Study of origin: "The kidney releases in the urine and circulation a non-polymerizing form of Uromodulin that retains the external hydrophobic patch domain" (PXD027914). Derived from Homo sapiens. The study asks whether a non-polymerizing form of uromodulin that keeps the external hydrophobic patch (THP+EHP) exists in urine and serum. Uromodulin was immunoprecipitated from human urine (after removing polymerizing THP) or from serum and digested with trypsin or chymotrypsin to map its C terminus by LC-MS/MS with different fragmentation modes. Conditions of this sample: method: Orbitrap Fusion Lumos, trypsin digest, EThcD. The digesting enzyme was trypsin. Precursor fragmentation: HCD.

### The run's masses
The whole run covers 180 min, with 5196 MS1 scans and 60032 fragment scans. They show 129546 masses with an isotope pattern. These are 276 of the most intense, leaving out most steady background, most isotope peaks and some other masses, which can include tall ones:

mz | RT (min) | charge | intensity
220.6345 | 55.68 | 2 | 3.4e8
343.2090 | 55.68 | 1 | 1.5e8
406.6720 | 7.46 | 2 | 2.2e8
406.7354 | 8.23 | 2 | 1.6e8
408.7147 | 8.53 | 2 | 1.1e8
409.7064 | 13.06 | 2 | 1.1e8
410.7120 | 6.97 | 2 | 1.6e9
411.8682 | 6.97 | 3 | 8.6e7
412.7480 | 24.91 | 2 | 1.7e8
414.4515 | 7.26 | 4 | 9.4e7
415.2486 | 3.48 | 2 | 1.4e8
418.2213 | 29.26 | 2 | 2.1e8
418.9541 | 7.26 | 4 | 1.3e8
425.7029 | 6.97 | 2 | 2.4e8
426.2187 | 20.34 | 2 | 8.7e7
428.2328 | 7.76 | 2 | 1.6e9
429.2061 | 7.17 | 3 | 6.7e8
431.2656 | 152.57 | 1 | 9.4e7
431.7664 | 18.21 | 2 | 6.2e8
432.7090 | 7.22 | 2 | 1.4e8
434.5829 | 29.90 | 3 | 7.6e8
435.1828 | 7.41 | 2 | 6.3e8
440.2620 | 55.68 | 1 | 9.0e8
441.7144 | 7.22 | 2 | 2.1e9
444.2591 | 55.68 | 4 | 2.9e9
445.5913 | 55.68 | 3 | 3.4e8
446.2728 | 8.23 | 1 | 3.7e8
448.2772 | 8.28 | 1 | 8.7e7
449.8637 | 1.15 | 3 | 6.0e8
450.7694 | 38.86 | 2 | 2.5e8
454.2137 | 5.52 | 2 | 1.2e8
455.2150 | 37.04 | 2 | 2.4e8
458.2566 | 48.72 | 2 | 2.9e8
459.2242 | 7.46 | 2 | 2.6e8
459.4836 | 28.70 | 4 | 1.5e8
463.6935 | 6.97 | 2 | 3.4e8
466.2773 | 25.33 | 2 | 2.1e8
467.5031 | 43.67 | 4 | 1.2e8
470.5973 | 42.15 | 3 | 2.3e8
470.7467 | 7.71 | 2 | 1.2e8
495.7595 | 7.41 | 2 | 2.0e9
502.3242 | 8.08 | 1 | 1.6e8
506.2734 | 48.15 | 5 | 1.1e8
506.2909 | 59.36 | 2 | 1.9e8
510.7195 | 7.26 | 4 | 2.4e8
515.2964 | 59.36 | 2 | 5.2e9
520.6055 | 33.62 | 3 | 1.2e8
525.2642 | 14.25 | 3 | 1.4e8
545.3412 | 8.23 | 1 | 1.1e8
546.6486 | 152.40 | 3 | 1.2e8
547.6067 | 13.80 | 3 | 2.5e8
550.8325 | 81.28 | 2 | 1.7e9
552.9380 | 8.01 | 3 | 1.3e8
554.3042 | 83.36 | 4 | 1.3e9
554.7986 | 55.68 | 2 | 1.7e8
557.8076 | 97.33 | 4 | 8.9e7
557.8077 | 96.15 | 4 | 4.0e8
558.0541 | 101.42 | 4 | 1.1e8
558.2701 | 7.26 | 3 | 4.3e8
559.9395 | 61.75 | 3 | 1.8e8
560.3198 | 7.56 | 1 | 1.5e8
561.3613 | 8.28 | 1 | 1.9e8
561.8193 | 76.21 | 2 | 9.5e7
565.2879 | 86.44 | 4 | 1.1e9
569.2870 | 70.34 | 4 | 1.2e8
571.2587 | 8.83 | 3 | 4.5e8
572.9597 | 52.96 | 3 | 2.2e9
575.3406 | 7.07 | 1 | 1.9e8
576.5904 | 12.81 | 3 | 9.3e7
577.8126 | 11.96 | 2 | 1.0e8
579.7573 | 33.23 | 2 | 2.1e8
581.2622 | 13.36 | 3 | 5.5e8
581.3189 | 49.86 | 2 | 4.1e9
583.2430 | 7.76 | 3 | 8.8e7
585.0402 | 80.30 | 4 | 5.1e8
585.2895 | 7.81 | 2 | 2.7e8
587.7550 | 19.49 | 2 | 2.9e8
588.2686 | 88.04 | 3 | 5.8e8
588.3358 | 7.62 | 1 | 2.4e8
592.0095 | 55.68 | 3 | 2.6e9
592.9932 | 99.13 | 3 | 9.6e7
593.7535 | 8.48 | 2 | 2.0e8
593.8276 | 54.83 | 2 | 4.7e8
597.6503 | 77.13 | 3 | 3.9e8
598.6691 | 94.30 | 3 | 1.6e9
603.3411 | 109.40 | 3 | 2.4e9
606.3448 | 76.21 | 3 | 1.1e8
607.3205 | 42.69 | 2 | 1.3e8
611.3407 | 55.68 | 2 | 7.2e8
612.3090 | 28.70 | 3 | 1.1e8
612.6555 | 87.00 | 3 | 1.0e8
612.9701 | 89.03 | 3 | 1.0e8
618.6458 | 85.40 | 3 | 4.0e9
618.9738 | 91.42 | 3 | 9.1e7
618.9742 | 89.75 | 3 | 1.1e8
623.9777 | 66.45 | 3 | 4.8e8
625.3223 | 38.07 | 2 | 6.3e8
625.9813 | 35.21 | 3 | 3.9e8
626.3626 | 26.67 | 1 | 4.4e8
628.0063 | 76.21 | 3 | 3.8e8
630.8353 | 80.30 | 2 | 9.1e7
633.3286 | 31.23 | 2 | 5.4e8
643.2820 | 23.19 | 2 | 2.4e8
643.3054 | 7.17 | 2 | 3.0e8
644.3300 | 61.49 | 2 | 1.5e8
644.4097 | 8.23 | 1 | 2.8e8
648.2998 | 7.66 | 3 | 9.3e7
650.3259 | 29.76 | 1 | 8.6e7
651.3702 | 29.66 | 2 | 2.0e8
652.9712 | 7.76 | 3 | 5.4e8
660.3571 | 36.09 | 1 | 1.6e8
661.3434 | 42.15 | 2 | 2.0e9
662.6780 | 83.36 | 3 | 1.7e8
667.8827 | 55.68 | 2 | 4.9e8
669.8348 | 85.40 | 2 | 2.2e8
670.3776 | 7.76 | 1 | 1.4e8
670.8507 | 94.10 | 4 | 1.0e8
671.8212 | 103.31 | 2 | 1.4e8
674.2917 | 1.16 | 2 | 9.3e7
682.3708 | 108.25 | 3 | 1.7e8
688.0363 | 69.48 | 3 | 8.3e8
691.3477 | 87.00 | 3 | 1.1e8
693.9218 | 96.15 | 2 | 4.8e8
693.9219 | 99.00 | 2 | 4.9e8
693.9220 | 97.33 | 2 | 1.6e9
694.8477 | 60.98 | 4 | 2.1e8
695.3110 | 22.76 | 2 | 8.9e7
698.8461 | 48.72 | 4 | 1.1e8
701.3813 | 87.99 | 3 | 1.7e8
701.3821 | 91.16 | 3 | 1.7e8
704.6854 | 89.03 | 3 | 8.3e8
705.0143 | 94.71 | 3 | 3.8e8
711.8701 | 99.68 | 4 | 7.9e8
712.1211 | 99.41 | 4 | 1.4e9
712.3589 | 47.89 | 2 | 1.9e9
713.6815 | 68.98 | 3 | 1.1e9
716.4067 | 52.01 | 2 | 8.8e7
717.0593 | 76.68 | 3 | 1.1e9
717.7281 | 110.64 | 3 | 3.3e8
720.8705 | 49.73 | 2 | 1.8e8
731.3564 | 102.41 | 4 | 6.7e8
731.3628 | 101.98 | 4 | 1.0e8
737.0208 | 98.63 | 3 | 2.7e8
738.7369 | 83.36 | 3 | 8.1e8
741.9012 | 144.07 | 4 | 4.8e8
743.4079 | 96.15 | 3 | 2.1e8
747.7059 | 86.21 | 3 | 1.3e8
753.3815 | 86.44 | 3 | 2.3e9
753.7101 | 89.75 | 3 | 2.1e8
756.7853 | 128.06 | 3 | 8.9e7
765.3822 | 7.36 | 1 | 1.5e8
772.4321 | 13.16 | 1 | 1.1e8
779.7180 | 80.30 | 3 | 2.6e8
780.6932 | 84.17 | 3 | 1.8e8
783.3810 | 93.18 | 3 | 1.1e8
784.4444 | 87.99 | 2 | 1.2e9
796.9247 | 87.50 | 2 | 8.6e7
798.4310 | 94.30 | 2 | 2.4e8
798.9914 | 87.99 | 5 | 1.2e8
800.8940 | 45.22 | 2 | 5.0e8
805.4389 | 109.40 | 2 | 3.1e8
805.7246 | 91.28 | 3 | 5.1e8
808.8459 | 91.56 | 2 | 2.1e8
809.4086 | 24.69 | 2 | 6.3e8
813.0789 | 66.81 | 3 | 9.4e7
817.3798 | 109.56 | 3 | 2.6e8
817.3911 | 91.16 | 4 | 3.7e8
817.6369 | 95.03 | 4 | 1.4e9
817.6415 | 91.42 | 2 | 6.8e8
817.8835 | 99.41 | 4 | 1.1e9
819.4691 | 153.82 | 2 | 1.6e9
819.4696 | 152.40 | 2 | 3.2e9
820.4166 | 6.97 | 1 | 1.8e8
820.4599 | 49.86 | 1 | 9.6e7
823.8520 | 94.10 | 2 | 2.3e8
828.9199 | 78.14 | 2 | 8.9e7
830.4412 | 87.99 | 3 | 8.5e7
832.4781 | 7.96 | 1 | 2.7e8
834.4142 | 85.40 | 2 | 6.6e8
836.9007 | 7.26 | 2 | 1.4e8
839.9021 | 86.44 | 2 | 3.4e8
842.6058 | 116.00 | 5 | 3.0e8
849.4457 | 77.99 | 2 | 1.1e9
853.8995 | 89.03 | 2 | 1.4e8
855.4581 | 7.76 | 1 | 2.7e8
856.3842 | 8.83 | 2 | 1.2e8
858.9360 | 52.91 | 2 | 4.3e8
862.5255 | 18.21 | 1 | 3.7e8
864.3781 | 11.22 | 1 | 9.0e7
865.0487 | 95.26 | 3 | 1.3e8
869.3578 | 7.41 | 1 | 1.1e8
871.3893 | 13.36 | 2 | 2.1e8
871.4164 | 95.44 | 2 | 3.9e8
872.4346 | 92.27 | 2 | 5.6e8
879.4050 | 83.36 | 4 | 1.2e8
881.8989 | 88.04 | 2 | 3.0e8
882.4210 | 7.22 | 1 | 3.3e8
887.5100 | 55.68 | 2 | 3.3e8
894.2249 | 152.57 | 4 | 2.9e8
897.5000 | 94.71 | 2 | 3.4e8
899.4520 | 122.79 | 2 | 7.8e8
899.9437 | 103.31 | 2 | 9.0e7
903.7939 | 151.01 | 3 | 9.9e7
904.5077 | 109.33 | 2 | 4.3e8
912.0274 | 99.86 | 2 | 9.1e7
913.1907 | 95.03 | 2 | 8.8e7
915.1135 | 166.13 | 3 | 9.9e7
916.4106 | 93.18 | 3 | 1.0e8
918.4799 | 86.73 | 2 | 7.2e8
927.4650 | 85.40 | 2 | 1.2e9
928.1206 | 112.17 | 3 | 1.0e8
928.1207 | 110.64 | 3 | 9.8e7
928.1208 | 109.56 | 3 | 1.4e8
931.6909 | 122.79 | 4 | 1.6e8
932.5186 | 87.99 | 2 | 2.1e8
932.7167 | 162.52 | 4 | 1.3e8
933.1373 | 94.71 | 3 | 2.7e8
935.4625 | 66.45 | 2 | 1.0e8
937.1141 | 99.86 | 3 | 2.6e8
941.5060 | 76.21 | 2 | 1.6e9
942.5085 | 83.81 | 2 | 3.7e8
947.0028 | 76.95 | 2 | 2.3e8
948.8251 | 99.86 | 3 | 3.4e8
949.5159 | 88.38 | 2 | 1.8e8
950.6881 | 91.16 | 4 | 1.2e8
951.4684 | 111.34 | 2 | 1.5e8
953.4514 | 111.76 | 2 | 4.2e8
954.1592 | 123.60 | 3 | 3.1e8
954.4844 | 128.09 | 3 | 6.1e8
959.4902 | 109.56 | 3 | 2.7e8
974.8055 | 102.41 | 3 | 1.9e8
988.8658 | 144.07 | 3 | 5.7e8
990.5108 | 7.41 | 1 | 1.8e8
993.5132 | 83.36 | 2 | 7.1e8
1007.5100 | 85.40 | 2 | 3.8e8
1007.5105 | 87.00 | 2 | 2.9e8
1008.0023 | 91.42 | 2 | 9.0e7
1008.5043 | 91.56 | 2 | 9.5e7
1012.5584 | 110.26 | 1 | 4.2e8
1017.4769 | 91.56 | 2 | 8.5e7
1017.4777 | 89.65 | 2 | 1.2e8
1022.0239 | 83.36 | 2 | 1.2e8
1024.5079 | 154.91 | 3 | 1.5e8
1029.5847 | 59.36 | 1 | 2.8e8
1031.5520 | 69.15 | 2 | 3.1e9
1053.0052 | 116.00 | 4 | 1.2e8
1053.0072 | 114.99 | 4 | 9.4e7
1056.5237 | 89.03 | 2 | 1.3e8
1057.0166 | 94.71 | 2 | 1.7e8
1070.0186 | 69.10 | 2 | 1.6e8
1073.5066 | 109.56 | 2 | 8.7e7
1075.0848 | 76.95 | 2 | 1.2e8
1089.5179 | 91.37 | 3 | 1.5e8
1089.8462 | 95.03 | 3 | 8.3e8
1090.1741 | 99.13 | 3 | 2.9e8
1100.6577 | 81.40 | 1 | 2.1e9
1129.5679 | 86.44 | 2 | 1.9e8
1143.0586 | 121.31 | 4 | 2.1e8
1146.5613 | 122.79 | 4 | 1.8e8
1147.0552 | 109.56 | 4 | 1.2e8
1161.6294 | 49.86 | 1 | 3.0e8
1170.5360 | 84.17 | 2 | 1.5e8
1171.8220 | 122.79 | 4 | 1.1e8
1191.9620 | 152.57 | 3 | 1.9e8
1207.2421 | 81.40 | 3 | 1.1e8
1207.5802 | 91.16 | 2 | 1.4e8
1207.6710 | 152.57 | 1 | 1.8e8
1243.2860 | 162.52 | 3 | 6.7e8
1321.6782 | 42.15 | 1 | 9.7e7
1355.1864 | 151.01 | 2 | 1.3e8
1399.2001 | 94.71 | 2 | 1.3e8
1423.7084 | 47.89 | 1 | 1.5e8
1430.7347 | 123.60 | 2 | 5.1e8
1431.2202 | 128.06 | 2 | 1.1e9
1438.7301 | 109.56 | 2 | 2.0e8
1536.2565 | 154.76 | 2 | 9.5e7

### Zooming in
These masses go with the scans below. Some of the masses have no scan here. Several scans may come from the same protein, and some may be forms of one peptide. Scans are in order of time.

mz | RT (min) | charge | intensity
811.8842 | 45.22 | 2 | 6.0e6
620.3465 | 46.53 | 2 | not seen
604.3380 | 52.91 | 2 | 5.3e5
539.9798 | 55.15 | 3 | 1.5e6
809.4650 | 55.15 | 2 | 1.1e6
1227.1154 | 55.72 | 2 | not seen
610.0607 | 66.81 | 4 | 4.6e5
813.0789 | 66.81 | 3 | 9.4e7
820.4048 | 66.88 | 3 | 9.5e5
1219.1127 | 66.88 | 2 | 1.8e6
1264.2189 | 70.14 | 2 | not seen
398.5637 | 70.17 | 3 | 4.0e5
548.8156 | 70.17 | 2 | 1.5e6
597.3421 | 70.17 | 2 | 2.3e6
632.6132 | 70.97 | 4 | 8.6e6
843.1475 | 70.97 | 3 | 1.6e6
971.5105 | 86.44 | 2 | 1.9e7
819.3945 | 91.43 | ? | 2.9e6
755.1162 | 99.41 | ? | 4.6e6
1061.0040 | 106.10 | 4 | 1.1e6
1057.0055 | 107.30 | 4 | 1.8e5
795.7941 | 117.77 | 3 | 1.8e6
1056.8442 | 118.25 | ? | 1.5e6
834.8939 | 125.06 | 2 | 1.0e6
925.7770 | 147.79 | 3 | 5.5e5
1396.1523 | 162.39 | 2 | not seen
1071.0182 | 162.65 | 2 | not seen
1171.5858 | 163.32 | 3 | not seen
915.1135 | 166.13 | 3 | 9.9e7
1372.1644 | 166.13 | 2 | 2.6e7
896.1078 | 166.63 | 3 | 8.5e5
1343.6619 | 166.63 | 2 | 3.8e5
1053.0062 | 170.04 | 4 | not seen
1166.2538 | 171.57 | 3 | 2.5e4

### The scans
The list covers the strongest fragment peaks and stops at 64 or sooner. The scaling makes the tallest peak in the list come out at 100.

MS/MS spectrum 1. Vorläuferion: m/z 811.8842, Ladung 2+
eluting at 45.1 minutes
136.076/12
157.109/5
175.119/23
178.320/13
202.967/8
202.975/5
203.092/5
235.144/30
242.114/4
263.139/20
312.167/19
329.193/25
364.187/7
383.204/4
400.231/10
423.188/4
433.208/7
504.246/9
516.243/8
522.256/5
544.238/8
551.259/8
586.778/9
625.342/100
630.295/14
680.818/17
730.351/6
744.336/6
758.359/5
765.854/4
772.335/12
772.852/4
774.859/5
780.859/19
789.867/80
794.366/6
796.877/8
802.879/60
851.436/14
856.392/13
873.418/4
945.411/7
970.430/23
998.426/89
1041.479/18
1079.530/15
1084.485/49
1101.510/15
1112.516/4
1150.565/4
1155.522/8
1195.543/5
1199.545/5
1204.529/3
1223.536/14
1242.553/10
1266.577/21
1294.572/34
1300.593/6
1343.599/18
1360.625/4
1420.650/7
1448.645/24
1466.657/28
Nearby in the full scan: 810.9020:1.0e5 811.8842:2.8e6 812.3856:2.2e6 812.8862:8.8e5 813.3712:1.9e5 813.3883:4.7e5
Peak labels:
136.076  imm. Y
157.109  y1-H2O
175.119  y1
235.144  a2
263.139  b2
312.167  y3-NH3
329.193  y3
364.187  b3
383.204  y4-NH3
400.231  y4
433.208  b4-H2O
504.246  b5-H2O
522.256  b5
551.259  y10(2+)
586.778  y11(2+)
625.342  y6
630.295  y12(2+)
680.818  y13(2+)
730.351  y14(2+)
758.359  y7-H2O
802.879  precursor-H2O(2+)
856.392  y8-NH3
873.418  y8
970.430  a9
998.426  b9
1084.485  y10-NH3
1101.510  y10
1155.522  y11-NH3
1195.543  a11
1223.536  b11
1242.553  y12-NH3
1266.577  a12
1294.572  b12
1343.599  y13-NH3
1360.625  y13
1420.650  a14
1448.645  b14
Hits:
- YVTSAPMPEPQAPGR with a sodium ion in place of a proton (+21.982 Da) (unlocalised): 0.90

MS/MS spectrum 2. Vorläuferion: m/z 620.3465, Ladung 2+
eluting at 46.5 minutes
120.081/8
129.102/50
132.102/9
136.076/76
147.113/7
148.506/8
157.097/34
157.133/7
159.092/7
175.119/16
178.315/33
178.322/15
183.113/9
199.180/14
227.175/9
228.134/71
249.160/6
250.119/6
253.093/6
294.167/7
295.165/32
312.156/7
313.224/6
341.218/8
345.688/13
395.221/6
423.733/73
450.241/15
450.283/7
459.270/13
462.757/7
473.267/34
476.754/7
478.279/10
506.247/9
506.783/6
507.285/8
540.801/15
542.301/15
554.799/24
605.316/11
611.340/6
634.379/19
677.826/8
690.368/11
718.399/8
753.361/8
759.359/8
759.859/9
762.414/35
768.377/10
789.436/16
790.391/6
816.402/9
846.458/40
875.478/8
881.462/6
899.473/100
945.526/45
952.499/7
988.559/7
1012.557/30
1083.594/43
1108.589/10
Peak labels:
129.102  a2
132.102  y1
136.076  imm. Y
157.097  b2
228.134  b3
294.167  internal-HR
295.165  y2
312.156  internal-PDV
313.224  a4
341.218  b4
423.733  b8(2+)
450.241  y7(2+)
450.283  a5
473.267  b9(2+)
478.279  b5
506.247  internal-HRPD
506.783  y8(2+)
507.285  y8(2+)+i
542.301  y9(2+)
554.799  b10(2+)
611.340  precursor-H2O(2+)
634.379  b6
762.414  y6
846.458  b8
881.462  y7-H2O
899.473  y7
945.526  b9
1012.557  y8
1083.594  y9
1108.589  b10
Hits:
- GVALHRPDVYL: 0.99

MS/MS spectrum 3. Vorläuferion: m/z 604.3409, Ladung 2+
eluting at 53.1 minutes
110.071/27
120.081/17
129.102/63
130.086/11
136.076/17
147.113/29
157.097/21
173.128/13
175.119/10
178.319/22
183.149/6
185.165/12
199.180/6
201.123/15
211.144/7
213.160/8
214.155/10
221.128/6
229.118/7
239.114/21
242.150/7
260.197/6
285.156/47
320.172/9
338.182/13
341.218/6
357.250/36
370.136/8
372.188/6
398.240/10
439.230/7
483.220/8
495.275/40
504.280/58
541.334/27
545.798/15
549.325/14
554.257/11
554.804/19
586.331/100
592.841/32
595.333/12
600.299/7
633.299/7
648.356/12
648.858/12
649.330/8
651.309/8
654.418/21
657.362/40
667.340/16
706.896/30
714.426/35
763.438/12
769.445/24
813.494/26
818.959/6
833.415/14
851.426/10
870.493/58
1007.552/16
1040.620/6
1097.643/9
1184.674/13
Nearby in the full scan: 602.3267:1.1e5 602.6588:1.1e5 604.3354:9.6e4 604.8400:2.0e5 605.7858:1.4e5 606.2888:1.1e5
Peak labels:
110.071  imm. H
129.102  y1-H2O
130.086  y1-NH3
147.113  y1
173.128  a2
183.149  internal-LP-CO
201.123  b2
211.144  internal-LP
229.118  internal-DL
239.114  internal-TH
260.197  y2
320.172  b3-H2O
338.182  b3
357.250  y3
439.230  b4
495.275  y9-H2O(2+)
504.280  y9(2+)
541.334  y5
545.798  y10-H2O(2+)
554.257  b5
554.804  y10(2+)
595.333  precursor-H2O(2+)
649.330  b6-H2O
654.418  y6
667.340  b6
769.445  y7
833.415  b8-H2O
851.426  b8
870.493  y8
1007.552  y9
Hits:
- VTHTDLPSPLK: 0.99

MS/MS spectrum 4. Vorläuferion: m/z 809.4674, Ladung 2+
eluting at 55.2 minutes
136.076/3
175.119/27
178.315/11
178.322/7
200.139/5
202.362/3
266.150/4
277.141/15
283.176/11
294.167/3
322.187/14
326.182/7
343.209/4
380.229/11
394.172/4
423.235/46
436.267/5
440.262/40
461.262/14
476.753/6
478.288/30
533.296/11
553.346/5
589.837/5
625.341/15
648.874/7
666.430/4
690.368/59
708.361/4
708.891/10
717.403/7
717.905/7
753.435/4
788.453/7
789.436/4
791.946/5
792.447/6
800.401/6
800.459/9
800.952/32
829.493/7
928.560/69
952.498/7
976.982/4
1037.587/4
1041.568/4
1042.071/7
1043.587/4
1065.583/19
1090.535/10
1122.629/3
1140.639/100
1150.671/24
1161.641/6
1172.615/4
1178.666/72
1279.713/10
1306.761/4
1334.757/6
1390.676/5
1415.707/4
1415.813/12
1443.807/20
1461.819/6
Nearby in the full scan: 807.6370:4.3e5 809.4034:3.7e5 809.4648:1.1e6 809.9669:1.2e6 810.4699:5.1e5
Peak labels:
136.076  imm. Y
175.119  y1
266.150  internal-PPA
294.167  internal-HR
322.187  b3
326.182  y3-NH3
343.209  y3
423.235  y4-NH3
440.262  y4
461.262  b4-NH3
476.753  b8(2+)
478.288  b4
533.296  b9(2+)
553.346  y5
589.837  b10(2+)
648.874  y11(2+)
666.430  y6
690.368  b6
708.891  y12-NH3(2+)
717.403  y12(2+)
717.905  y12(2+)+i
789.436  b7
800.459  precursor-H2O(2+)
800.952  precursor-NH3(2+)
829.493  y7
928.560  y8
952.498  b8
1037.587  a9
1043.587  y9
1065.583  b9
1122.629  y10-H2O
1140.639  y10
1150.671  a10
1161.641  b10-NH3
1178.666  b10
1279.713  y11-NH3
1415.813  a13
1443.807  b13
Hits:
- ALHRPDVYLLPPAR: 0.99

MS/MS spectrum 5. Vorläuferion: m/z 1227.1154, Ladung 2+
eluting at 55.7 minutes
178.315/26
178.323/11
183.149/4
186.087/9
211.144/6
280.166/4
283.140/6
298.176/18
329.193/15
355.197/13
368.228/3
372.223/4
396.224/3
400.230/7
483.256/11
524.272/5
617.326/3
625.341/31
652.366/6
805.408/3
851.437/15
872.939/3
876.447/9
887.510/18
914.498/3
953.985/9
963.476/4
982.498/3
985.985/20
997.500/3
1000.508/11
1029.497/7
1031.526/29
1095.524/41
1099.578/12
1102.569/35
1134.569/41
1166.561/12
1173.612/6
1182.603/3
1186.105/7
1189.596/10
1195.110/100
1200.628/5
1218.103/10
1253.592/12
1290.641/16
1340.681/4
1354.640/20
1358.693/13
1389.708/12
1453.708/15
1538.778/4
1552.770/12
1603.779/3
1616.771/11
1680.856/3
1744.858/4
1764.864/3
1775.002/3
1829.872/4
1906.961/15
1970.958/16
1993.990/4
Against scan 1, the neutral mass is about 830.46 Da heavier. The peaks in common include that scan's y3, y4 and y6.
Peak labels:
183.149  internal-PL-CO
186.087  b2
211.144  internal-PL
280.166  internal-PLS-H2O
283.140  b3
298.176  internal-PLS
329.193  y3
355.197  internal-PEK
368.228  a4
396.224  b4
400.230  y4
483.256  b5
524.272  internal-PLSPE
617.326  internal-PEKYV
625.341  y6
652.366  internal-PLSPEK
851.437  y8
872.939  y16(2+)
953.985  y18-CH4SO(2+)
963.476  b18(2+)
982.498  b9-H2O
985.985  y18(2+)
997.500  y19-CH4SO(2+)
1000.508  b9
1029.497  y19(2+)
1031.526  y10-CH4SO
1095.524  y10
1099.578  b10
1102.569  y11-CH4SO
1134.569  y21(2+)
1166.561  y11
1189.596  y22-H2O(2+)
1195.110  precursor-CH4SO(2+)
1200.628  b11
1218.103  precursor-H2O(2+)
1253.592  y12
1290.641  y13-CH4SO
1340.681  b13-H2O
1354.640  y13
1358.693  b13
1389.708  y14-CH4SO
1453.708  y14
1538.778  b15-CH4SO
1552.770  y15-CH4SO
1616.771  y15
1744.858  y16
1906.961  y18-CH4SO
1970.958  y18
1993.990  y19-CH4SO
Hits:
- GQPLSPEKYVTSAPM(ox)PEPQAPGR: 0.99

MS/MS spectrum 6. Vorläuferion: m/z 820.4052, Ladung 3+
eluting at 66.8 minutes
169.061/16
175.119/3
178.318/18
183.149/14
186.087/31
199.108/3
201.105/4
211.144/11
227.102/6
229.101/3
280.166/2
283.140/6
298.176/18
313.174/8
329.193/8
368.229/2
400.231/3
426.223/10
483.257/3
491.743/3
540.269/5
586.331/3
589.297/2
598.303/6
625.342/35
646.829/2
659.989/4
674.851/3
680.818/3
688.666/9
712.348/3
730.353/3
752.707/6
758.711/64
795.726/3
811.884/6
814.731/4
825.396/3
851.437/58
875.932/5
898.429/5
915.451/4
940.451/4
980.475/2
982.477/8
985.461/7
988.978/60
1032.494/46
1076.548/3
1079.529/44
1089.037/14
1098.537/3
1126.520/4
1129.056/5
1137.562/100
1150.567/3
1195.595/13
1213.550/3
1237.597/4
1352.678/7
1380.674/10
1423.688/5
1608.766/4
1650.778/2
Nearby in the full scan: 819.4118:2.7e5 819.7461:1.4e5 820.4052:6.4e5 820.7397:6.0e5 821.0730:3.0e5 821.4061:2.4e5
Peak labels: none made
Hits: no confident match

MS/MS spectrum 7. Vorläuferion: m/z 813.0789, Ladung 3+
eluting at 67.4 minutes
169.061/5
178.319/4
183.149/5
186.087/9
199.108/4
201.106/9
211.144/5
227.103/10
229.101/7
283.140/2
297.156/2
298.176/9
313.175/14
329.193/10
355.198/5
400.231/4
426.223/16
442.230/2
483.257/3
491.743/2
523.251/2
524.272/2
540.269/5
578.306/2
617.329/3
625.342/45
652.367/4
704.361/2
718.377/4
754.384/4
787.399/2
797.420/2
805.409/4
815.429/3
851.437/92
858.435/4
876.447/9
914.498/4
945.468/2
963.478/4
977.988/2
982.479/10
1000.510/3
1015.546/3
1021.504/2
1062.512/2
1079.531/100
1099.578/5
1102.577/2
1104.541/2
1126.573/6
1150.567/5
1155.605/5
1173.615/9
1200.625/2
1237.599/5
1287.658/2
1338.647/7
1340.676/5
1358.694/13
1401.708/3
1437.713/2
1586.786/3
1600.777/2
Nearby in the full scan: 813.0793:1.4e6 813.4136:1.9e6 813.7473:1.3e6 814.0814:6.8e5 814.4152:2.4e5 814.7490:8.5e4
Compared with scan 5, the neutral mass is about 16.00 Da lighter. Shared peaks include scan 5's b9, b10, b11, b13, y3, y4, y6 and y8. Moved by the same mass: that scan's y10 to 1079.531, y11 to 1150.567, y12 to 1237.599, y13 to 1338.647, y14 to 1437.713.
Peak labels:
169.061  b2-NH3
183.149  internal-PL-CO
186.087  b2
199.108  internal-PE-CO
201.106  internal-PM-CO
211.144  internal-PL
227.103  internal-PE
229.101  internal-PM
283.140  b3
297.156  internal-PQA
298.176  internal-PLS
313.175  y6(2+)
329.193  y3
355.198  internal-PEK
400.231  y4
426.223  y8(2+)
442.230  internal-SPEK
483.257  b5
491.743  y9(2+)
523.251  internal-PEPQA
524.272  internal-PLSPE
540.269  y10(2+)
617.329  internal-PEKYV
625.342  y6
652.367  internal-PLSPEK
718.377  internal-PEKYVT
754.384  y7
851.437  y8
977.988  y18(2+)
982.479  y9
1000.510  b9
1021.504  y19(2+)
1062.512  y10-NH3
1079.531  y10
1099.578  b10
1126.573  y21(2+)
1150.567  y11
1200.625  b11
1237.599  y12
1287.658  b12
1338.647  y13
1340.676  b13-H2O
1358.694  b13
1437.713  y14
1586.786  b15
1600.777  y15
Hits:
- GQPLSPEKYVTSAPMPEPQAPGR: 0.99

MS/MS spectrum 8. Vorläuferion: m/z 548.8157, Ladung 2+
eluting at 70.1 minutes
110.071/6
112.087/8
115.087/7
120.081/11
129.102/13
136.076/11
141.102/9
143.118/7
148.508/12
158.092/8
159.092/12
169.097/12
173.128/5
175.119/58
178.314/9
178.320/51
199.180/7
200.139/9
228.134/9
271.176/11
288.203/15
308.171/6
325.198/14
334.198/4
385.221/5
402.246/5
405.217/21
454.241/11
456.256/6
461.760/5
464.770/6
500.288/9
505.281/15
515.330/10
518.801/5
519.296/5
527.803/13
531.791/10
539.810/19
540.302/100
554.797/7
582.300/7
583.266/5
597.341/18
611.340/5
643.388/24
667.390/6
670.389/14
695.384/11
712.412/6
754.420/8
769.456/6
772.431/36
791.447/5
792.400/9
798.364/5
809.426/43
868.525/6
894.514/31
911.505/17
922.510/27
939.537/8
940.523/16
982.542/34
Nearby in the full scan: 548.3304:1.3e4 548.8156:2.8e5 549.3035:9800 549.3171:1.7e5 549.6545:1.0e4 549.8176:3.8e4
Peak labels:
112.087  imm. R-NH3
141.102  a2
158.092  y1-NH3
169.097  b2
175.119  y1
200.139  internal-LN-CO
228.134  internal-LN
271.176  y2-NH3
288.203  y2
308.171  b3-NH3
325.198  b3
385.221  y3-NH3
402.246  y3
405.217  b7(2+)
454.241  b4
456.256  y7-NH3(2+)
461.760  b8(2+)
464.770  y7(2+)
500.288  y8(2+)
515.330  y4
539.810  precursor-H2O(2+)
540.302  precursor-NH3(2+)
582.300  b5
643.388  y5
667.390  a6
695.384  b6
754.420  y6-H2O
772.431  y6
792.400  b7-NH3
809.426  b7
894.514  a8
911.505  y7-NH3
922.510  b8
982.542  y8-NH3
Hits:
- PAREQLNLR: 0.99

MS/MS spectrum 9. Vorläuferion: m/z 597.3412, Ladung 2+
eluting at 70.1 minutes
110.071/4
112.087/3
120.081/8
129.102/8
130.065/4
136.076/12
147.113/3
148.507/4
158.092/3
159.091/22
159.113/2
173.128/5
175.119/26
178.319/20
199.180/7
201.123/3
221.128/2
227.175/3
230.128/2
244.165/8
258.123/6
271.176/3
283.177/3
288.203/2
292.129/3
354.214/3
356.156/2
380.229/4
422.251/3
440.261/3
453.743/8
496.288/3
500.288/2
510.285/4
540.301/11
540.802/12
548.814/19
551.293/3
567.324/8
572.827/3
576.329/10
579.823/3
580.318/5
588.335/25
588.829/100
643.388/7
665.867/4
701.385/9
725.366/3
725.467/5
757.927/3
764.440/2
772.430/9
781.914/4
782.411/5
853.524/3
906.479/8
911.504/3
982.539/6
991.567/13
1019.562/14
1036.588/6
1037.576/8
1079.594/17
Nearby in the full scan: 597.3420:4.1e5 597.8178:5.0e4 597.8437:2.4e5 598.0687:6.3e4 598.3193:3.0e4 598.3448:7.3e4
Relative to scan 8, this peptide measures about 97.05 Da heavier. The two peak together, so the shorter may have broken off the longer in the ion source. Recurring here: that scan's y1, y2, y5, y6 and y8(2+). Shifted by that mass, divided by the ion's charge: that scan's b3 to 422.251 (b4 here), b4 to 551.293 (b5 here), b7 to 906.479 (b8 here), b7(2+) to 453.743 (b8(2+) here), b8 to 1019.562 (b9 here).
Peak labels:
112.087  imm. R-NH3
158.092  y1-NH3
175.119  y1
271.176  y2-NH3
288.203  y2
422.251  b4
453.743  b8(2+)
500.288  y8(2+)
510.285  b9(2+)
540.301  y9-NH3(2+)
540.802  y9-NH3(2+)+i
548.814  y9(2+)
551.293  b5
588.335  precursor-H2O(2+)
588.829  precursor-NH3(2+)
643.388  y5
772.430  y6
906.479  b8
911.504  y7-NH3
982.539  y8-NH3
991.567  a9
1019.562  b9
1079.594  y9-NH3
Hits:
- PPAREQLNLR: 0.99

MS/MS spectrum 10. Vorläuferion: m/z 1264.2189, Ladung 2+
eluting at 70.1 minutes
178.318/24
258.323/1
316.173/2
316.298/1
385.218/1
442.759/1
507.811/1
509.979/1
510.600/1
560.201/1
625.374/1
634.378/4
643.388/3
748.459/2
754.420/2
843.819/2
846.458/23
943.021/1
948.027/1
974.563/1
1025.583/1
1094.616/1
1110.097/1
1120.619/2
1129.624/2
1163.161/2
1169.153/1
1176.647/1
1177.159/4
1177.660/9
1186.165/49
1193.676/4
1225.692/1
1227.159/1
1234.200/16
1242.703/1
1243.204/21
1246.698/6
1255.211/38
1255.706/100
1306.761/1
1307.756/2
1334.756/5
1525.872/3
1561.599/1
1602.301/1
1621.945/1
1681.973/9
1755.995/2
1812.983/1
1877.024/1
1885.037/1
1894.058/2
Compared with scan 2, this peptide measures about 1287.74 Da heavier. Recurring here: that scan's b6 and b8. Shifted by that mass, divided by the ion's charge: scan 2's y9(2+) to 1186.165 (y20(2+) here).
Peak labels:
385.218  y3-NH3
634.378  b6
643.388  y5
754.420  y6-H2O
846.458  b8
943.021  b17(2+)
1025.583  y17(2+)
1120.619  b20(2+)
1176.647  y10-NH3
1177.159  b21(2+)
1177.660  y20-NH3(2+)
1186.165  y20(2+)
1193.676  y10
1255.211  precursor-H2O(2+)
1255.706  precursor-NH3(2+)
1306.761  y11
1307.756  y11+i
1334.756  b12
1681.973  y14
1755.995  b16
1877.024  y16-NH3
1885.037  b17
1894.058  y16
Hits:
- GVALHRPDVYLLPPAREQLNLR: 0.90

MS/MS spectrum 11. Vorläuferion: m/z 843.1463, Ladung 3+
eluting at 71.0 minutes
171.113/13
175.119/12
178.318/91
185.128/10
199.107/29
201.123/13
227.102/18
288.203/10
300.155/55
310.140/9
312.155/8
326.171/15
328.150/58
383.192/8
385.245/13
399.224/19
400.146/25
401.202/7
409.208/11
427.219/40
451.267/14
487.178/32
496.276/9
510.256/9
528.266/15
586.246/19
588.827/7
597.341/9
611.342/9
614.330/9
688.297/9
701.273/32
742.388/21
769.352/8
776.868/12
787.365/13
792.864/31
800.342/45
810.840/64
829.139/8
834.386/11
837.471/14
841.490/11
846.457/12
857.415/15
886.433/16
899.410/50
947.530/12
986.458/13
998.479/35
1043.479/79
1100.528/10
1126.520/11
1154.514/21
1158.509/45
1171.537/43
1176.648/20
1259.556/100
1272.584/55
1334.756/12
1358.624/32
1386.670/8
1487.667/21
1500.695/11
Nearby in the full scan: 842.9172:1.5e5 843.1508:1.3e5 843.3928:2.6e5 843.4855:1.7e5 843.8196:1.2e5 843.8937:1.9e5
Peak labels:
175.119  y1
288.203  y2
588.827  y10-NH3(2+)
597.341  y10(2+)
611.342  b11(2+)
837.471  precursor-NH3(3+)
841.490  y14(2+)
846.457  b8
947.530  y16(2+)
1176.648  y10-NH3
1334.756  b12
Hits:
- GVALHRPDVYLLPPAREQLNLR: 0.90

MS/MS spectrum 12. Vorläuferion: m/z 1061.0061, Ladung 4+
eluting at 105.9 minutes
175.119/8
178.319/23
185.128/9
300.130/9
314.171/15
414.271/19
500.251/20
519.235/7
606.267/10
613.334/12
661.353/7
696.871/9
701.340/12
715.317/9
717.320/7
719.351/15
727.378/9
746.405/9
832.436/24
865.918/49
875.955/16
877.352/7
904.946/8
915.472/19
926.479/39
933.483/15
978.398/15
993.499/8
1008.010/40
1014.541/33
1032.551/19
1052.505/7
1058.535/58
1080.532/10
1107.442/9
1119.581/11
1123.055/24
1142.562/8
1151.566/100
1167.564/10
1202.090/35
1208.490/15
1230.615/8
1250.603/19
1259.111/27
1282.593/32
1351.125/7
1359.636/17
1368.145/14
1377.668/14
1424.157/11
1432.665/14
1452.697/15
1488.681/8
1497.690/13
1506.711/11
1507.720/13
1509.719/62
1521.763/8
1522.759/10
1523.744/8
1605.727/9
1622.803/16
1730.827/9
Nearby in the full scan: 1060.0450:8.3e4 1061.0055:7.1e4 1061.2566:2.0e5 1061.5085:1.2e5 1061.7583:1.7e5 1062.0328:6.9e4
Peak labels:
175.119  y1
185.128  internal-AL
314.171  internal-EAL
519.235  b4
606.267  b5
661.353  y11(2+)
696.871  y12(2+)
701.340  b6-H2O
719.351  b6
746.405  y13(2+)
832.436  b7
875.955  y15(2+)
915.472  b8-H2O
926.479  y16(2+)
933.483  b8
1008.010  y17(2+)
1014.541  b9-H2O
1032.551  b9
1058.535  y18(2+)
1119.581  b10
1123.055  y19(2+)
1142.562  y20-H2O(2+)
1151.566  y20(2+)
1202.090  y21(2+)
1230.615  b11-H2O
1250.603  y22-NH3(2+)
1259.111  y22(2+)
1368.145  y23(2+)
1377.668  b12
1424.157  y24-NH3(2+)
1432.665  y24(2+)
1506.711  b13
1507.720  b13+i
Hits:
- YFAHSILTVSEEEW(diox)NTGETYTC(cam)VVAHEALPNRVTER: 0.90

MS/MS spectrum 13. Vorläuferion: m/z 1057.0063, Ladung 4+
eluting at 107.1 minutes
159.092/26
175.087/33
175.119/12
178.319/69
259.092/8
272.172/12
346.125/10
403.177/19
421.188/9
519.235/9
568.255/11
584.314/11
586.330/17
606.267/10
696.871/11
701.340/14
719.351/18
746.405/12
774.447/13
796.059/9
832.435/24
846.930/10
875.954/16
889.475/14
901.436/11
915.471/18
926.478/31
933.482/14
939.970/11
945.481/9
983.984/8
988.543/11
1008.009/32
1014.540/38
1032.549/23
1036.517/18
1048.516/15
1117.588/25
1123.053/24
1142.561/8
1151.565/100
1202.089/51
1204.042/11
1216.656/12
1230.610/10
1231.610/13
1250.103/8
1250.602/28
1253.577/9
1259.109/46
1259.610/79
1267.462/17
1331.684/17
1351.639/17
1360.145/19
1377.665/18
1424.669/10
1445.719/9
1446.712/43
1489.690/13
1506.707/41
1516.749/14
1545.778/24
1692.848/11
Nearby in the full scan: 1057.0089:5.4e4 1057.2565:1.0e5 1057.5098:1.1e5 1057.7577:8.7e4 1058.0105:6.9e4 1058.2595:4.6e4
Relative to scan 12, this peptide measures about 16.00 Da lighter. Shared peaks include scan 12's y13(2+), y15(2+), y16(2+), y17(2+), y19(2+), y20(2+), y21(2+) and y22(2+). Moved by the same mass, divided by the ion's charge: scan 12's y23(2+) to 1360.145, y24(2+) to 1424.669.
Peak labels:
159.092  imm. W
175.119  y1
259.092  internal-EE
346.125  internal-SEE
519.235  b4
606.267  b5
696.871  y12(2+)
701.340  b6-H2O
719.351  b6
746.405  y13(2+)
832.435  b7
875.954  y15(2+)
915.471  b8-H2O
926.478  y16(2+)
933.482  b8
1008.009  y17(2+)
1014.540  b9-H2O
1032.549  b9
1123.053  y19(2+)
1142.561  y20-H2O(2+)
1151.565  y20(2+)
1202.089  y21(2+)
1230.610  b11-H2O
1231.610  b11-H2O+i
1250.103  y22-H2O(2+)
1250.602  y22-NH3(2+)
1259.109  y22(2+)
1259.610  y22(2+)+i
1351.639  y23-NH3(2+)
1360.145  y23(2+)
1377.665  b12
1424.669  y24(2+)
1506.707  b13
Hits:
- YFAHSILTVSEEEW(ox)NTGETYTC(cam)VVAHEALPNRVTER: 0.90

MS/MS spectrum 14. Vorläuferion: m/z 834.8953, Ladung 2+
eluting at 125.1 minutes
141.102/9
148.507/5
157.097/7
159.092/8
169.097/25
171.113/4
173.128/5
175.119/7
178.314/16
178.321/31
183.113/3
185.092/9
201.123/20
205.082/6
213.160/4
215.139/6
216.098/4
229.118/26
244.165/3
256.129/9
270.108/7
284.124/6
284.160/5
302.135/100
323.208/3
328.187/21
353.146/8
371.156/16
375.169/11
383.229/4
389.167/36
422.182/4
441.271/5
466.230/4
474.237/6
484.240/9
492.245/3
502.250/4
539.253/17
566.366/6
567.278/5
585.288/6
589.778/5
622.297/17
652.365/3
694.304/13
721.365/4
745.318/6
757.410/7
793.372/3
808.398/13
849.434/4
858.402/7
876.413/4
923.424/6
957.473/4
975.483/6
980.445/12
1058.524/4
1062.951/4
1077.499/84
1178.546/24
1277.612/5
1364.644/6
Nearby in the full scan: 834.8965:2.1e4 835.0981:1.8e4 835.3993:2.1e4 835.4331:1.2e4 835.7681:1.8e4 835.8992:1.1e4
Peak labels:
205.082  y2
256.129  internal-SPA
270.108  b3-H2O
284.124  y3-H2O
302.135  y3
371.156  b4-H2O
375.169  internal-ITC(cam)
389.167  b4
474.237  internal-TC(cam)LV
484.240  b5-H2O
502.250  b5
585.288  b6-H2O
694.304  y7
745.318  b7-H2O
793.372  y8
858.402  b8-H2O
876.413  b8
957.473  b9-H2O
975.483  b9
1058.524  b10-H2O
Hits:
- ESATITC(cam)LVTGFSPAD: 0.90

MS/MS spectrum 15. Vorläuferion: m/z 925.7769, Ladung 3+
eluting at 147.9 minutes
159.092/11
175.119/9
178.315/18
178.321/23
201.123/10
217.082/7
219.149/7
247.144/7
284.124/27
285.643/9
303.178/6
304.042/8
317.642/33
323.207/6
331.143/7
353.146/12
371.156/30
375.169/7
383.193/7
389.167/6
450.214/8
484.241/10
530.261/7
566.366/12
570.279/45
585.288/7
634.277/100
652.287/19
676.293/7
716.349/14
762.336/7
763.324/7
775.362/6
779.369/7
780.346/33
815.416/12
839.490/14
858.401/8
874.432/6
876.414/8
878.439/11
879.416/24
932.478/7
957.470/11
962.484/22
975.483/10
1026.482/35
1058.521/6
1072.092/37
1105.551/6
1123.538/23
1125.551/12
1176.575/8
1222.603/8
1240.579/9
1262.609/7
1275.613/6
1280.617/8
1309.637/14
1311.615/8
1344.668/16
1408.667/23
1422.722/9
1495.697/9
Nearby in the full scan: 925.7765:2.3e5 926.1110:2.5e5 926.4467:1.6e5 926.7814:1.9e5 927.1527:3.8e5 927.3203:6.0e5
Against scan 14, the neutral mass is about 1106.53 Da heavier. Shared peaks include scan 14's b4, b8 and b9. Moved by the same mass: that scan's y2 to 1311.615 (y10 here), y3 to 1408.667 (y11 here).
Peak labels:
159.092  imm. W
175.119  y1
217.082  b2
284.124  internal-PAD
303.178  y2
371.156  b4-H2O
375.169  internal-ITC(cam)
383.193  internal-PADV
389.167  b4
450.214  y3
484.241  b5-H2O
530.261  internal-PADVF
585.288  b6-H2O
634.277  y4-H2O
652.287  y4
716.349  y5-CH4SO
763.324  b7
780.346  y5
815.416  y6-CH4SO
858.401  b8-H2O
876.414  b8
879.416  y6
957.470  b9-H2O
962.484  y7-CH4SO
975.483  b9
1026.482  y7
1058.521  b10-H2O
1125.551  y8
1176.575  y9-CH4SO
1240.579  y9
1262.609  b12-H2O
1280.617  b12
1311.615  y10
1344.668  y11-CH4SO
1408.667  y11
1495.697  y12
Hits:
- ESATITC(cam)LVTGFSPADVFVQW(ox)M(ox)QR: 0.90

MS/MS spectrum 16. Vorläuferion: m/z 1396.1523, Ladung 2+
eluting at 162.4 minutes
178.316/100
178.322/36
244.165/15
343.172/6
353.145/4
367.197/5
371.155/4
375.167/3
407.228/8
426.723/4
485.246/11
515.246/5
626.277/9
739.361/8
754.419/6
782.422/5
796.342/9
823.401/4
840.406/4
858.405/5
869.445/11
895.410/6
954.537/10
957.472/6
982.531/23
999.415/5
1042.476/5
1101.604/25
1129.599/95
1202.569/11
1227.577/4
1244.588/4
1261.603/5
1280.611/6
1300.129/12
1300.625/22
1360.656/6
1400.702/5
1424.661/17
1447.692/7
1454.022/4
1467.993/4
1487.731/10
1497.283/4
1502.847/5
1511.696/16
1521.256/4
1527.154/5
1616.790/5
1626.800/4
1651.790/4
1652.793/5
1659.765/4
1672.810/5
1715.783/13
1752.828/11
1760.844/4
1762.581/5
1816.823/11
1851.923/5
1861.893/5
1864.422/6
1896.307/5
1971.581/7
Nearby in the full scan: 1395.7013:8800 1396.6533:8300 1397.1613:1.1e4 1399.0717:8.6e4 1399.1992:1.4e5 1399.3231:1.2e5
Peak labels:
371.155  b4-H2O
796.342  y5
858.405  y14(2+)
895.410  y6
957.472  b9-H2O
1042.476  y7
1280.611  b12
1360.656  y11-CH4SO
1424.661  y11
1447.692  y12-CH4SO
1511.696  y12
1651.790  y14-CH4SO
1652.793  y14-CH4SO+i
1715.783  y14
1752.828  y15-CH4SO
1816.823  y15
Hits:
- ESATITC(cam)LVTGFSPADVFVQW(diox)M(ox)QR: 0.35

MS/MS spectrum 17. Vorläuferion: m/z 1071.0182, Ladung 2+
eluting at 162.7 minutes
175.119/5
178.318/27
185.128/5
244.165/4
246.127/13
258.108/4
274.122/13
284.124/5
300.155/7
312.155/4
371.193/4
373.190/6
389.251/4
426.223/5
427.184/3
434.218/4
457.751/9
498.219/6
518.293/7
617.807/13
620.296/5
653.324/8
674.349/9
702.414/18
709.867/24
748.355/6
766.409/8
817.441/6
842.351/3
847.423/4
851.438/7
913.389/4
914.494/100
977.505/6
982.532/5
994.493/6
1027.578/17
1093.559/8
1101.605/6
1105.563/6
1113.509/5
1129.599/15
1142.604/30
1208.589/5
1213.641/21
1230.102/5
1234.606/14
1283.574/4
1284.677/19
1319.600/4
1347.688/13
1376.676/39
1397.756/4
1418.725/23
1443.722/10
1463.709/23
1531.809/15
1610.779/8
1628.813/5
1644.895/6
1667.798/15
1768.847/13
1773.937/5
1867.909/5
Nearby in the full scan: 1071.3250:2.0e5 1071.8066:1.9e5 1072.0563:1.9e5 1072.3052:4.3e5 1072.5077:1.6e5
Peak labels:
175.119  y1
246.127  a2
274.122  b2
284.124  internal-PAD
373.190  b3
434.218  y3
620.296  y4
748.355  y5
847.423  y6
994.493  y7
1093.559  y8
1208.589  y9
1376.676  y11
1463.709  y12
1610.779  y13
1667.798  y14
1768.847  y15
1867.909  y16
Hits:
- C(cam)LVTGFSPADVFVQWMQR: 0.99

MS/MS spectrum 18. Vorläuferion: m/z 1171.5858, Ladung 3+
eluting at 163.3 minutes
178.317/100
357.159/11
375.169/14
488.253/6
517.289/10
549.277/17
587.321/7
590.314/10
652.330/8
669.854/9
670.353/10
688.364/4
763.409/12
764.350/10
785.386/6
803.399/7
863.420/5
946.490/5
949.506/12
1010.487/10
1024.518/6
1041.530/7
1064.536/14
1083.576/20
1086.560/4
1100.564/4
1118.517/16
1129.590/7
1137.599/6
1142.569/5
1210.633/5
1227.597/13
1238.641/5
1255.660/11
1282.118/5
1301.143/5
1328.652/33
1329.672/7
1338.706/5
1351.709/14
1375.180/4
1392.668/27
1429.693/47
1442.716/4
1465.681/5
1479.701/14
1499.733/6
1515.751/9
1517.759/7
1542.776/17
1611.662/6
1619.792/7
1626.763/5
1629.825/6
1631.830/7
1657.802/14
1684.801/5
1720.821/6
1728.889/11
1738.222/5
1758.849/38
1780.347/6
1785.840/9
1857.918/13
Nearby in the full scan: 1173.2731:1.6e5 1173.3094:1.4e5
Peak labels:
357.159  internal-ITC(cam)-H2O
375.169  internal-ITC(cam)
488.253  internal-ITC(cam)L
669.854  b12-H2O(2+)
670.353  b12-NH3(2+)
764.350  y5
863.420  y6
946.490  y7-CH4SO
1010.487  y7
1041.530  b9
1100.564  b20-H2O(2+)
1142.569  b10
1227.597  y21-H2O(2+)
1238.641  b11-NH3
1255.660  b11
1338.706  b12-H2O
1375.180  b25(2+)
1392.668  y11
1479.701  y12
1619.792  y28-NH3(2+)
1626.763  y13
1629.825  b14
1728.889  b15
Hits:
- EQLNLRESATITC(cam)LVTGFSPADVFVQWM(ox)QR: 0.35
- EQLNLRESATITC(cam)LVTGFSPADVFVQW(ox)MQR: 0.05
The peaks do not settle the modification site.

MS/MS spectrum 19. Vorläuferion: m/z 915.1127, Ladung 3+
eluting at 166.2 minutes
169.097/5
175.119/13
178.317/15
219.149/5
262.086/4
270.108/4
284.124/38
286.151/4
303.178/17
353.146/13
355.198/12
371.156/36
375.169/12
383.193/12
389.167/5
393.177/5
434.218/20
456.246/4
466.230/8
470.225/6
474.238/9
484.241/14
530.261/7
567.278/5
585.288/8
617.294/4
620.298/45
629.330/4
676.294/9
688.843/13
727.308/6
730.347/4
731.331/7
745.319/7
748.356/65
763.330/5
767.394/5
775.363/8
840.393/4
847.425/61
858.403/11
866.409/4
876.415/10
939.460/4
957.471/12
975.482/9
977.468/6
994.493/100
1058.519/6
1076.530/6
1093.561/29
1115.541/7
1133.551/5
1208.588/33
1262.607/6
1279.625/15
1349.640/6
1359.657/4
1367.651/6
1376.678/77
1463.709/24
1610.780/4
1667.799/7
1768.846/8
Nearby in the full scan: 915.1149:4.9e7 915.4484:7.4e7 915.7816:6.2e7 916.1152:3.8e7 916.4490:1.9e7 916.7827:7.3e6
Compared with scan 15, the neutral mass is about 31.99 Da lighter. Recurring here: that scan's b4, b7, b8, b9, y1 and y2. Shifted by that mass: that scan's y4 to 620.298, y5 to 748.356, y6 to 847.425, y7 to 994.493, y8 to 1093.561.
Peak labels:
169.097  internal-PA
175.119  y1
262.086  internal-TC(cam)
270.108  b3-H2O
284.124  internal-PAD
286.151  y2-NH3
303.178  y2
371.156  b4-H2O
375.169  internal-ITC(cam)
383.193  internal-PADV
389.167  b4
393.177  internal-TGFS
434.218  y3
474.238  internal-TC(cam)LV
484.241  b5-H2O
530.261  internal-PADVF
585.288  b6-H2O
620.298  y4
629.330  internal-PADVFV
688.843  y11(2+)
731.331  y5-NH3
745.319  b7-H2O
748.356  y5
763.330  b7
847.425  y6
858.403  b8-H2O
876.415  b8
957.471  b9-H2O
975.482  b9
977.468  y7-NH3
994.493  y7
1058.519  b10-H2O
1076.530  b10
1093.561  y8
1115.541  b11-H2O
1133.551  b11
1208.588  y9
1262.607  b12-H2O
1279.625  y10
1349.640  b13-H2O
1359.657  y11-NH3
1367.651  b13
1376.678  y11
1463.709  y12
1610.780  y13
1667.799  y14
1768.846  y15
Hits:
- ESATITC(cam)LVTGFSPADVFVQWMQR: 0.99

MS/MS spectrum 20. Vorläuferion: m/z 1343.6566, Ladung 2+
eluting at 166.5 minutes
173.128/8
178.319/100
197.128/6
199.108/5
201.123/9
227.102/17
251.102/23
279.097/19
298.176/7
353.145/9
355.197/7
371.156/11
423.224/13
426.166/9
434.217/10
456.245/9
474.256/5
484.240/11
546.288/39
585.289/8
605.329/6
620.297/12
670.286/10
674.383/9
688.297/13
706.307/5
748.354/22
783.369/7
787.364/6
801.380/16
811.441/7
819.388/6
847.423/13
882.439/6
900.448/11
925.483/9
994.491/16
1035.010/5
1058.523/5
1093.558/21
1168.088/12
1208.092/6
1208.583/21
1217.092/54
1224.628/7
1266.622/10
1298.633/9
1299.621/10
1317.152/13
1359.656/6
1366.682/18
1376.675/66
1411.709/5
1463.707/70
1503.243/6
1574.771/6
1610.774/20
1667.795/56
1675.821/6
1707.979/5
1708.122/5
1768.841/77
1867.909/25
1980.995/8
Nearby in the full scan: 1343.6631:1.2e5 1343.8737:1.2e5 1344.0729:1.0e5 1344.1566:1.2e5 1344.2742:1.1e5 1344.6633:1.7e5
Relative to scan 19, this peptide measures about 57.02 Da lighter. Recurring here: scan 19's y7, y8, y9, y11, y12, y13, y14 and y15. Shifted by that mass: scan 19's b7 to 706.307, b8 to 819.388.
Peak labels:
173.128  internal-VT-CO
201.123  internal-VT
371.156  b4-H2O
434.217  y3
484.240  b5-H2O
585.289  b6-H2O
620.297  y4
688.297  b7-H2O
706.307  b7
748.354  y5
801.380  b8-H2O
819.388  b8
847.423  y6
900.448  b9-H2O
994.491  y7
1058.523  b11-H2O
1093.558  y8
1208.583  y9
1359.656  y11-NH3
1376.675  y11
1463.707  y12
1610.774  y13
1667.795  y14
1768.841  y15
1867.909  y16
1980.995  y17
Hits:
- ESATITCLVTGFSPADVFVQWMQR: 0.99

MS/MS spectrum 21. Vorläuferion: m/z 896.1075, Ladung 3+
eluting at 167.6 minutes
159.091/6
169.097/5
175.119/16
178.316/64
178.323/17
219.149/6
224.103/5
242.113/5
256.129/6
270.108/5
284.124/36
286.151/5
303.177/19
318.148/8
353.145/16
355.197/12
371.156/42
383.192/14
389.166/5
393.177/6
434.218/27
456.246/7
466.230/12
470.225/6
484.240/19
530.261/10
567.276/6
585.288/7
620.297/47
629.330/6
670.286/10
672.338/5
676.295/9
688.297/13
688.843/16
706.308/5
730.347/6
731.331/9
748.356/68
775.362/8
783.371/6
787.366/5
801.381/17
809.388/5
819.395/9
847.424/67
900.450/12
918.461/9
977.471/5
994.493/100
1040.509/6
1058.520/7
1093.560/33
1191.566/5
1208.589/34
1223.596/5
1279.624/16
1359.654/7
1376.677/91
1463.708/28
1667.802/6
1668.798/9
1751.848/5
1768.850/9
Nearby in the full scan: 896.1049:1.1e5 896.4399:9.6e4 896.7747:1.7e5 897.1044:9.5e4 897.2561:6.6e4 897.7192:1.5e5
Same neutral mass as scan 20, in a different charge state. The peaks in common include that scan's y6, y7, y8, y9, y11, y12, y14 and y15.
Peak labels:
159.091  imm. W
169.097  internal-PA
175.119  y1
256.129  internal-SPA
270.108  b3-H2O
284.124  internal-PAD
286.151  y2-NH3
303.177  y2
318.148  internal-ITC
371.156  b4-H2O
383.192  internal-PADV
389.166  b4
393.177  internal-TGFS
434.218  y3
484.240  b5-H2O
530.261  internal-PADVF
585.288  b6-H2O
620.297  y4
629.330  internal-PADVFV
688.297  b7-H2O
688.843  y11(2+)
706.308  b7
731.331  y5-NH3
748.356  y5
801.381  b8-H2O
819.395  b8
847.424  y6
900.450  b9-H2O
918.461  b9
977.471  y7-NH3
994.493  y7
1058.520  b11-H2O
1093.560  y8
1191.566  y9-NH3
1208.589  y9
1223.596  b12
1279.624  y10
1359.654  y11-NH3
1376.677  y11
1463.708  y12
1667.802  y14
1668.798  y14+i
1768.850  y15
Hits:
- ESATITCLVTGFSPADVFVQWMQR: 0.99

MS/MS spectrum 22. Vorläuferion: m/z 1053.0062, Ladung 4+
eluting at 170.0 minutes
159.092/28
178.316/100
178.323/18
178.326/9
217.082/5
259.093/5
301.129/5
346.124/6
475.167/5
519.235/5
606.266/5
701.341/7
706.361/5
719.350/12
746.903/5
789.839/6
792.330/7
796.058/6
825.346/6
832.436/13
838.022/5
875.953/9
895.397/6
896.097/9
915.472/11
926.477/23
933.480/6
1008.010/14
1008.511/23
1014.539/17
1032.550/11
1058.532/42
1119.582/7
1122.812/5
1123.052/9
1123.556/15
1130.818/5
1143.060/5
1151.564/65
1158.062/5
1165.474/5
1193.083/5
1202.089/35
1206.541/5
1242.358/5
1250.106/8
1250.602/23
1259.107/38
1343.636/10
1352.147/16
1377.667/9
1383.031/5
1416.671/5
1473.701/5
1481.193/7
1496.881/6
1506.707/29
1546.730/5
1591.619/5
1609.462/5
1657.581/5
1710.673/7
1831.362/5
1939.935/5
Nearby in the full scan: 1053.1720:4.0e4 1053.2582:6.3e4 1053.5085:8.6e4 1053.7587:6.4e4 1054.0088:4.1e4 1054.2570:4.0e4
Relative to scan 13, this peptide measures about 16.00 Da lighter. The peaks in common include that scan's b13, y15(2+), y16(2+), y17(2+), y19(2+), y20(2+), y21(2+) and y22(2+). Moved by the same mass, divided by the ion's charge: scan 13's y23(2+) to 1352.147, y24(2+) to 1416.671.
Peak labels:
159.092  imm. W
217.082  internal-SE
259.093  internal-EE
301.129  internal-WN
346.124  internal-SEE
475.167  internal-SEEE
519.235  b4
606.266  b5
701.341  b6-H2O
719.350  b6
832.436  b7
875.953  y15(2+)
915.472  b8-H2O
926.477  y16(2+)
933.480  b8
1008.010  y17(2+)
1008.511  y17(2+)+i
1014.539  b9-H2O
1032.550  b9
1058.532  y18(2+)
1119.582  b10
1123.052  y19(2+)
1123.556  y19(2+)+i
1143.060  y20-NH3(2+)
1151.564  y20(2+)
1193.083  y21-H2O(2+)
1202.089  y21(2+)
1250.106  y22-H2O(2+)
1250.602  y22-NH3(2+)
1259.107  y22(2+)
1343.636  y23-NH3(2+)
1352.147  y23(2+)
1377.667  b12
1416.671  y24(2+)
1481.193  y25(2+)
1506.707  b13
Hits:
- YFAHSILTVSEEEWNTGETYTC(cam)VVAHEALPNRVTER: 0.99

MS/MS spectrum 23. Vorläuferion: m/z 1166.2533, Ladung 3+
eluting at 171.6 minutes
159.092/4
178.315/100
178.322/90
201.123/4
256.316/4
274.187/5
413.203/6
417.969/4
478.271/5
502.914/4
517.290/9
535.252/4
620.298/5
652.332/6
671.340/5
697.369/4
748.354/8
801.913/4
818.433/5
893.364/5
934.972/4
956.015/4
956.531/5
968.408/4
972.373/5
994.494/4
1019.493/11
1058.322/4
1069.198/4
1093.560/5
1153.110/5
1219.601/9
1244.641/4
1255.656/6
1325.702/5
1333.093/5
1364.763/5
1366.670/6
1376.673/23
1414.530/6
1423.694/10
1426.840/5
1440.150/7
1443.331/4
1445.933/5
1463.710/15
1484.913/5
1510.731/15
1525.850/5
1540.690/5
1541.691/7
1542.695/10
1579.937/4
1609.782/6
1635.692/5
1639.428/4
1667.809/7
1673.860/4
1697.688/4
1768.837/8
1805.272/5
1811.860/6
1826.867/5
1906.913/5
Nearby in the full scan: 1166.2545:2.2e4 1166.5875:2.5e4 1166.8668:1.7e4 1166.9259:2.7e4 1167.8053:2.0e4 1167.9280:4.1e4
Against scan 19, the neutral mass is about 753.42 Da heavier. Recurring here: that scan's y4, y5, y7, y8, y11, y12, y14 and y15.
Peak labels:
159.092  imm. W
620.298  y4
748.354  y5
934.972  b17-H2O(2+)
994.494  y7
1093.560  y8
1219.601  y21-H2O(2+)
1255.656  b11
1366.670  b25-NH3(2+)
1376.673  y11
1463.710  y12
1667.809  y14
1768.837  y15
Hits:
- EQLNLRESATITC(cam)LVTGFSPADVFVQWMQR: 0.90

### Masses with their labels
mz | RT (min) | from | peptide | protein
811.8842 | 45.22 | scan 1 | YVTSAPMPEPQAPGR + a sodium ion in place of a proton (+21.982 Da) (site open) | IGHM (or a close relative)
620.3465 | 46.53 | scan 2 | GVALHRPDVYL | IGHM (or a close relative)
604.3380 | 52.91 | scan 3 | VTHTDLPSPLK | IGHM (or a close relative)
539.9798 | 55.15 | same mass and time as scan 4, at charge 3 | ALHRPDVYLLPPAR | IGHM (or a close relative)
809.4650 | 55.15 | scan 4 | ALHRPDVYLLPPAR | IGHM (or a close relative)
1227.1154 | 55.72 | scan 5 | GQPLSPEKYVTSAPM(ox)PEPQAPGR | IGHM
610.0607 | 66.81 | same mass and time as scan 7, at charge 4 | GQPLSPEKYVTSAPMPEPQAPGR | IGHM
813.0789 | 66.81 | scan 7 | GQPLSPEKYVTSAPMPEPQAPGR | IGHM
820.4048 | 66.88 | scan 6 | unknown | -
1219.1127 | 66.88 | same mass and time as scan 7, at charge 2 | GQPLSPEKYVTSAPMPEPQAPGR | IGHM
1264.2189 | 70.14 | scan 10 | GVALHRPDVYLLPPAREQLNLR | IGHM (or a close relative)
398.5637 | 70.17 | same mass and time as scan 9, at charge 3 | PPAREQLNLR | IGHM (or a close relative)
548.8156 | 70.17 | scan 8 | PAREQLNLR | IGHM (or a close relative)
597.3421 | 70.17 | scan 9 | PPAREQLNLR | IGHM (or a close relative)
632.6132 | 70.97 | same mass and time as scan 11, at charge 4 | GVALHRPDVYLLPPAREQLNLR | IGHM (or a close relative)
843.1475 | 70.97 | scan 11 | GVALHRPDVYLLPPAREQLNLR | IGHM (or a close relative)
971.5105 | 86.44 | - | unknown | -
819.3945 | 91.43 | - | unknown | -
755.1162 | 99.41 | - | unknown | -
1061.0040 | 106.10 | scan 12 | YFAHSILTVSEEEW(diox)NTGETYTC(cam)VVAHEALPNRVTER | IGHM
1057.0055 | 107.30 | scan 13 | YFAHSILTVSEEEW(ox)NTGETYTC(cam)VVAHEALPNRVTER | IGHM
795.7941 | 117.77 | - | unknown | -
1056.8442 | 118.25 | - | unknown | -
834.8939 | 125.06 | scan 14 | ESATITC(cam)LVTGFSPAD | IGHM (or a close relative)
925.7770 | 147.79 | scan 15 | ESATITC(cam)LVTGFSPADVFVQW(ox)M(ox)QR | IGHM (or a close relative)
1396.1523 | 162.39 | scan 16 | ESATITC(cam)LVTGFSPADVFVQW(diox)M(ox)QR (only a guess) | IGHM (or a close relative), if the peptide is right
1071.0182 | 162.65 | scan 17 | C(cam)LVTGFSPADVFVQWMQR | IGHM (or a close relative)
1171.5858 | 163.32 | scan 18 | EQLNLRESATITC(cam)LVTGFSPADVFVQWM(ox)QR (only a guess) | IGHM (or a close relative), if the peptide is right
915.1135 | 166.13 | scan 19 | ESATITC(cam)LVTGFSPADVFVQWMQR | IGHM (or a close relative)
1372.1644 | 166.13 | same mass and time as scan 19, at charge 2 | ESATITC(cam)LVTGFSPADVFVQWMQR | IGHM (or a close relative)
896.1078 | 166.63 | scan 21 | ESATITCLVTGFSPADVFVQWMQR | IGHM (or a close relative)
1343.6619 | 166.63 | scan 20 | ESATITCLVTGFSPADVFVQWMQR | IGHM (or a close relative)
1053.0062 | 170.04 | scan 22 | YFAHSILTVSEEEWNTGETYTC(cam)VVAHEALPNRVTER | IGHM
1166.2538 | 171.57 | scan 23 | EQLNLRESATITC(cam)LVTGFSPADVFVQWMQR | IGHM (or a close relative)

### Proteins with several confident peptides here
- Scans 1, 2, 3, 4, 5, 7, 8, 9, 10, 11, 12, 13, 14, 15, 17, 19, 20, 21, 22 and 23: 13 peptides of Immunoglobulin heavy constant mu (IGHM, P01871). These scans cover residues 305-315 and 323-427 of its 474 residues. 11 of the peptides could also come from a close relative. Scans 16 and 18 may belong here too.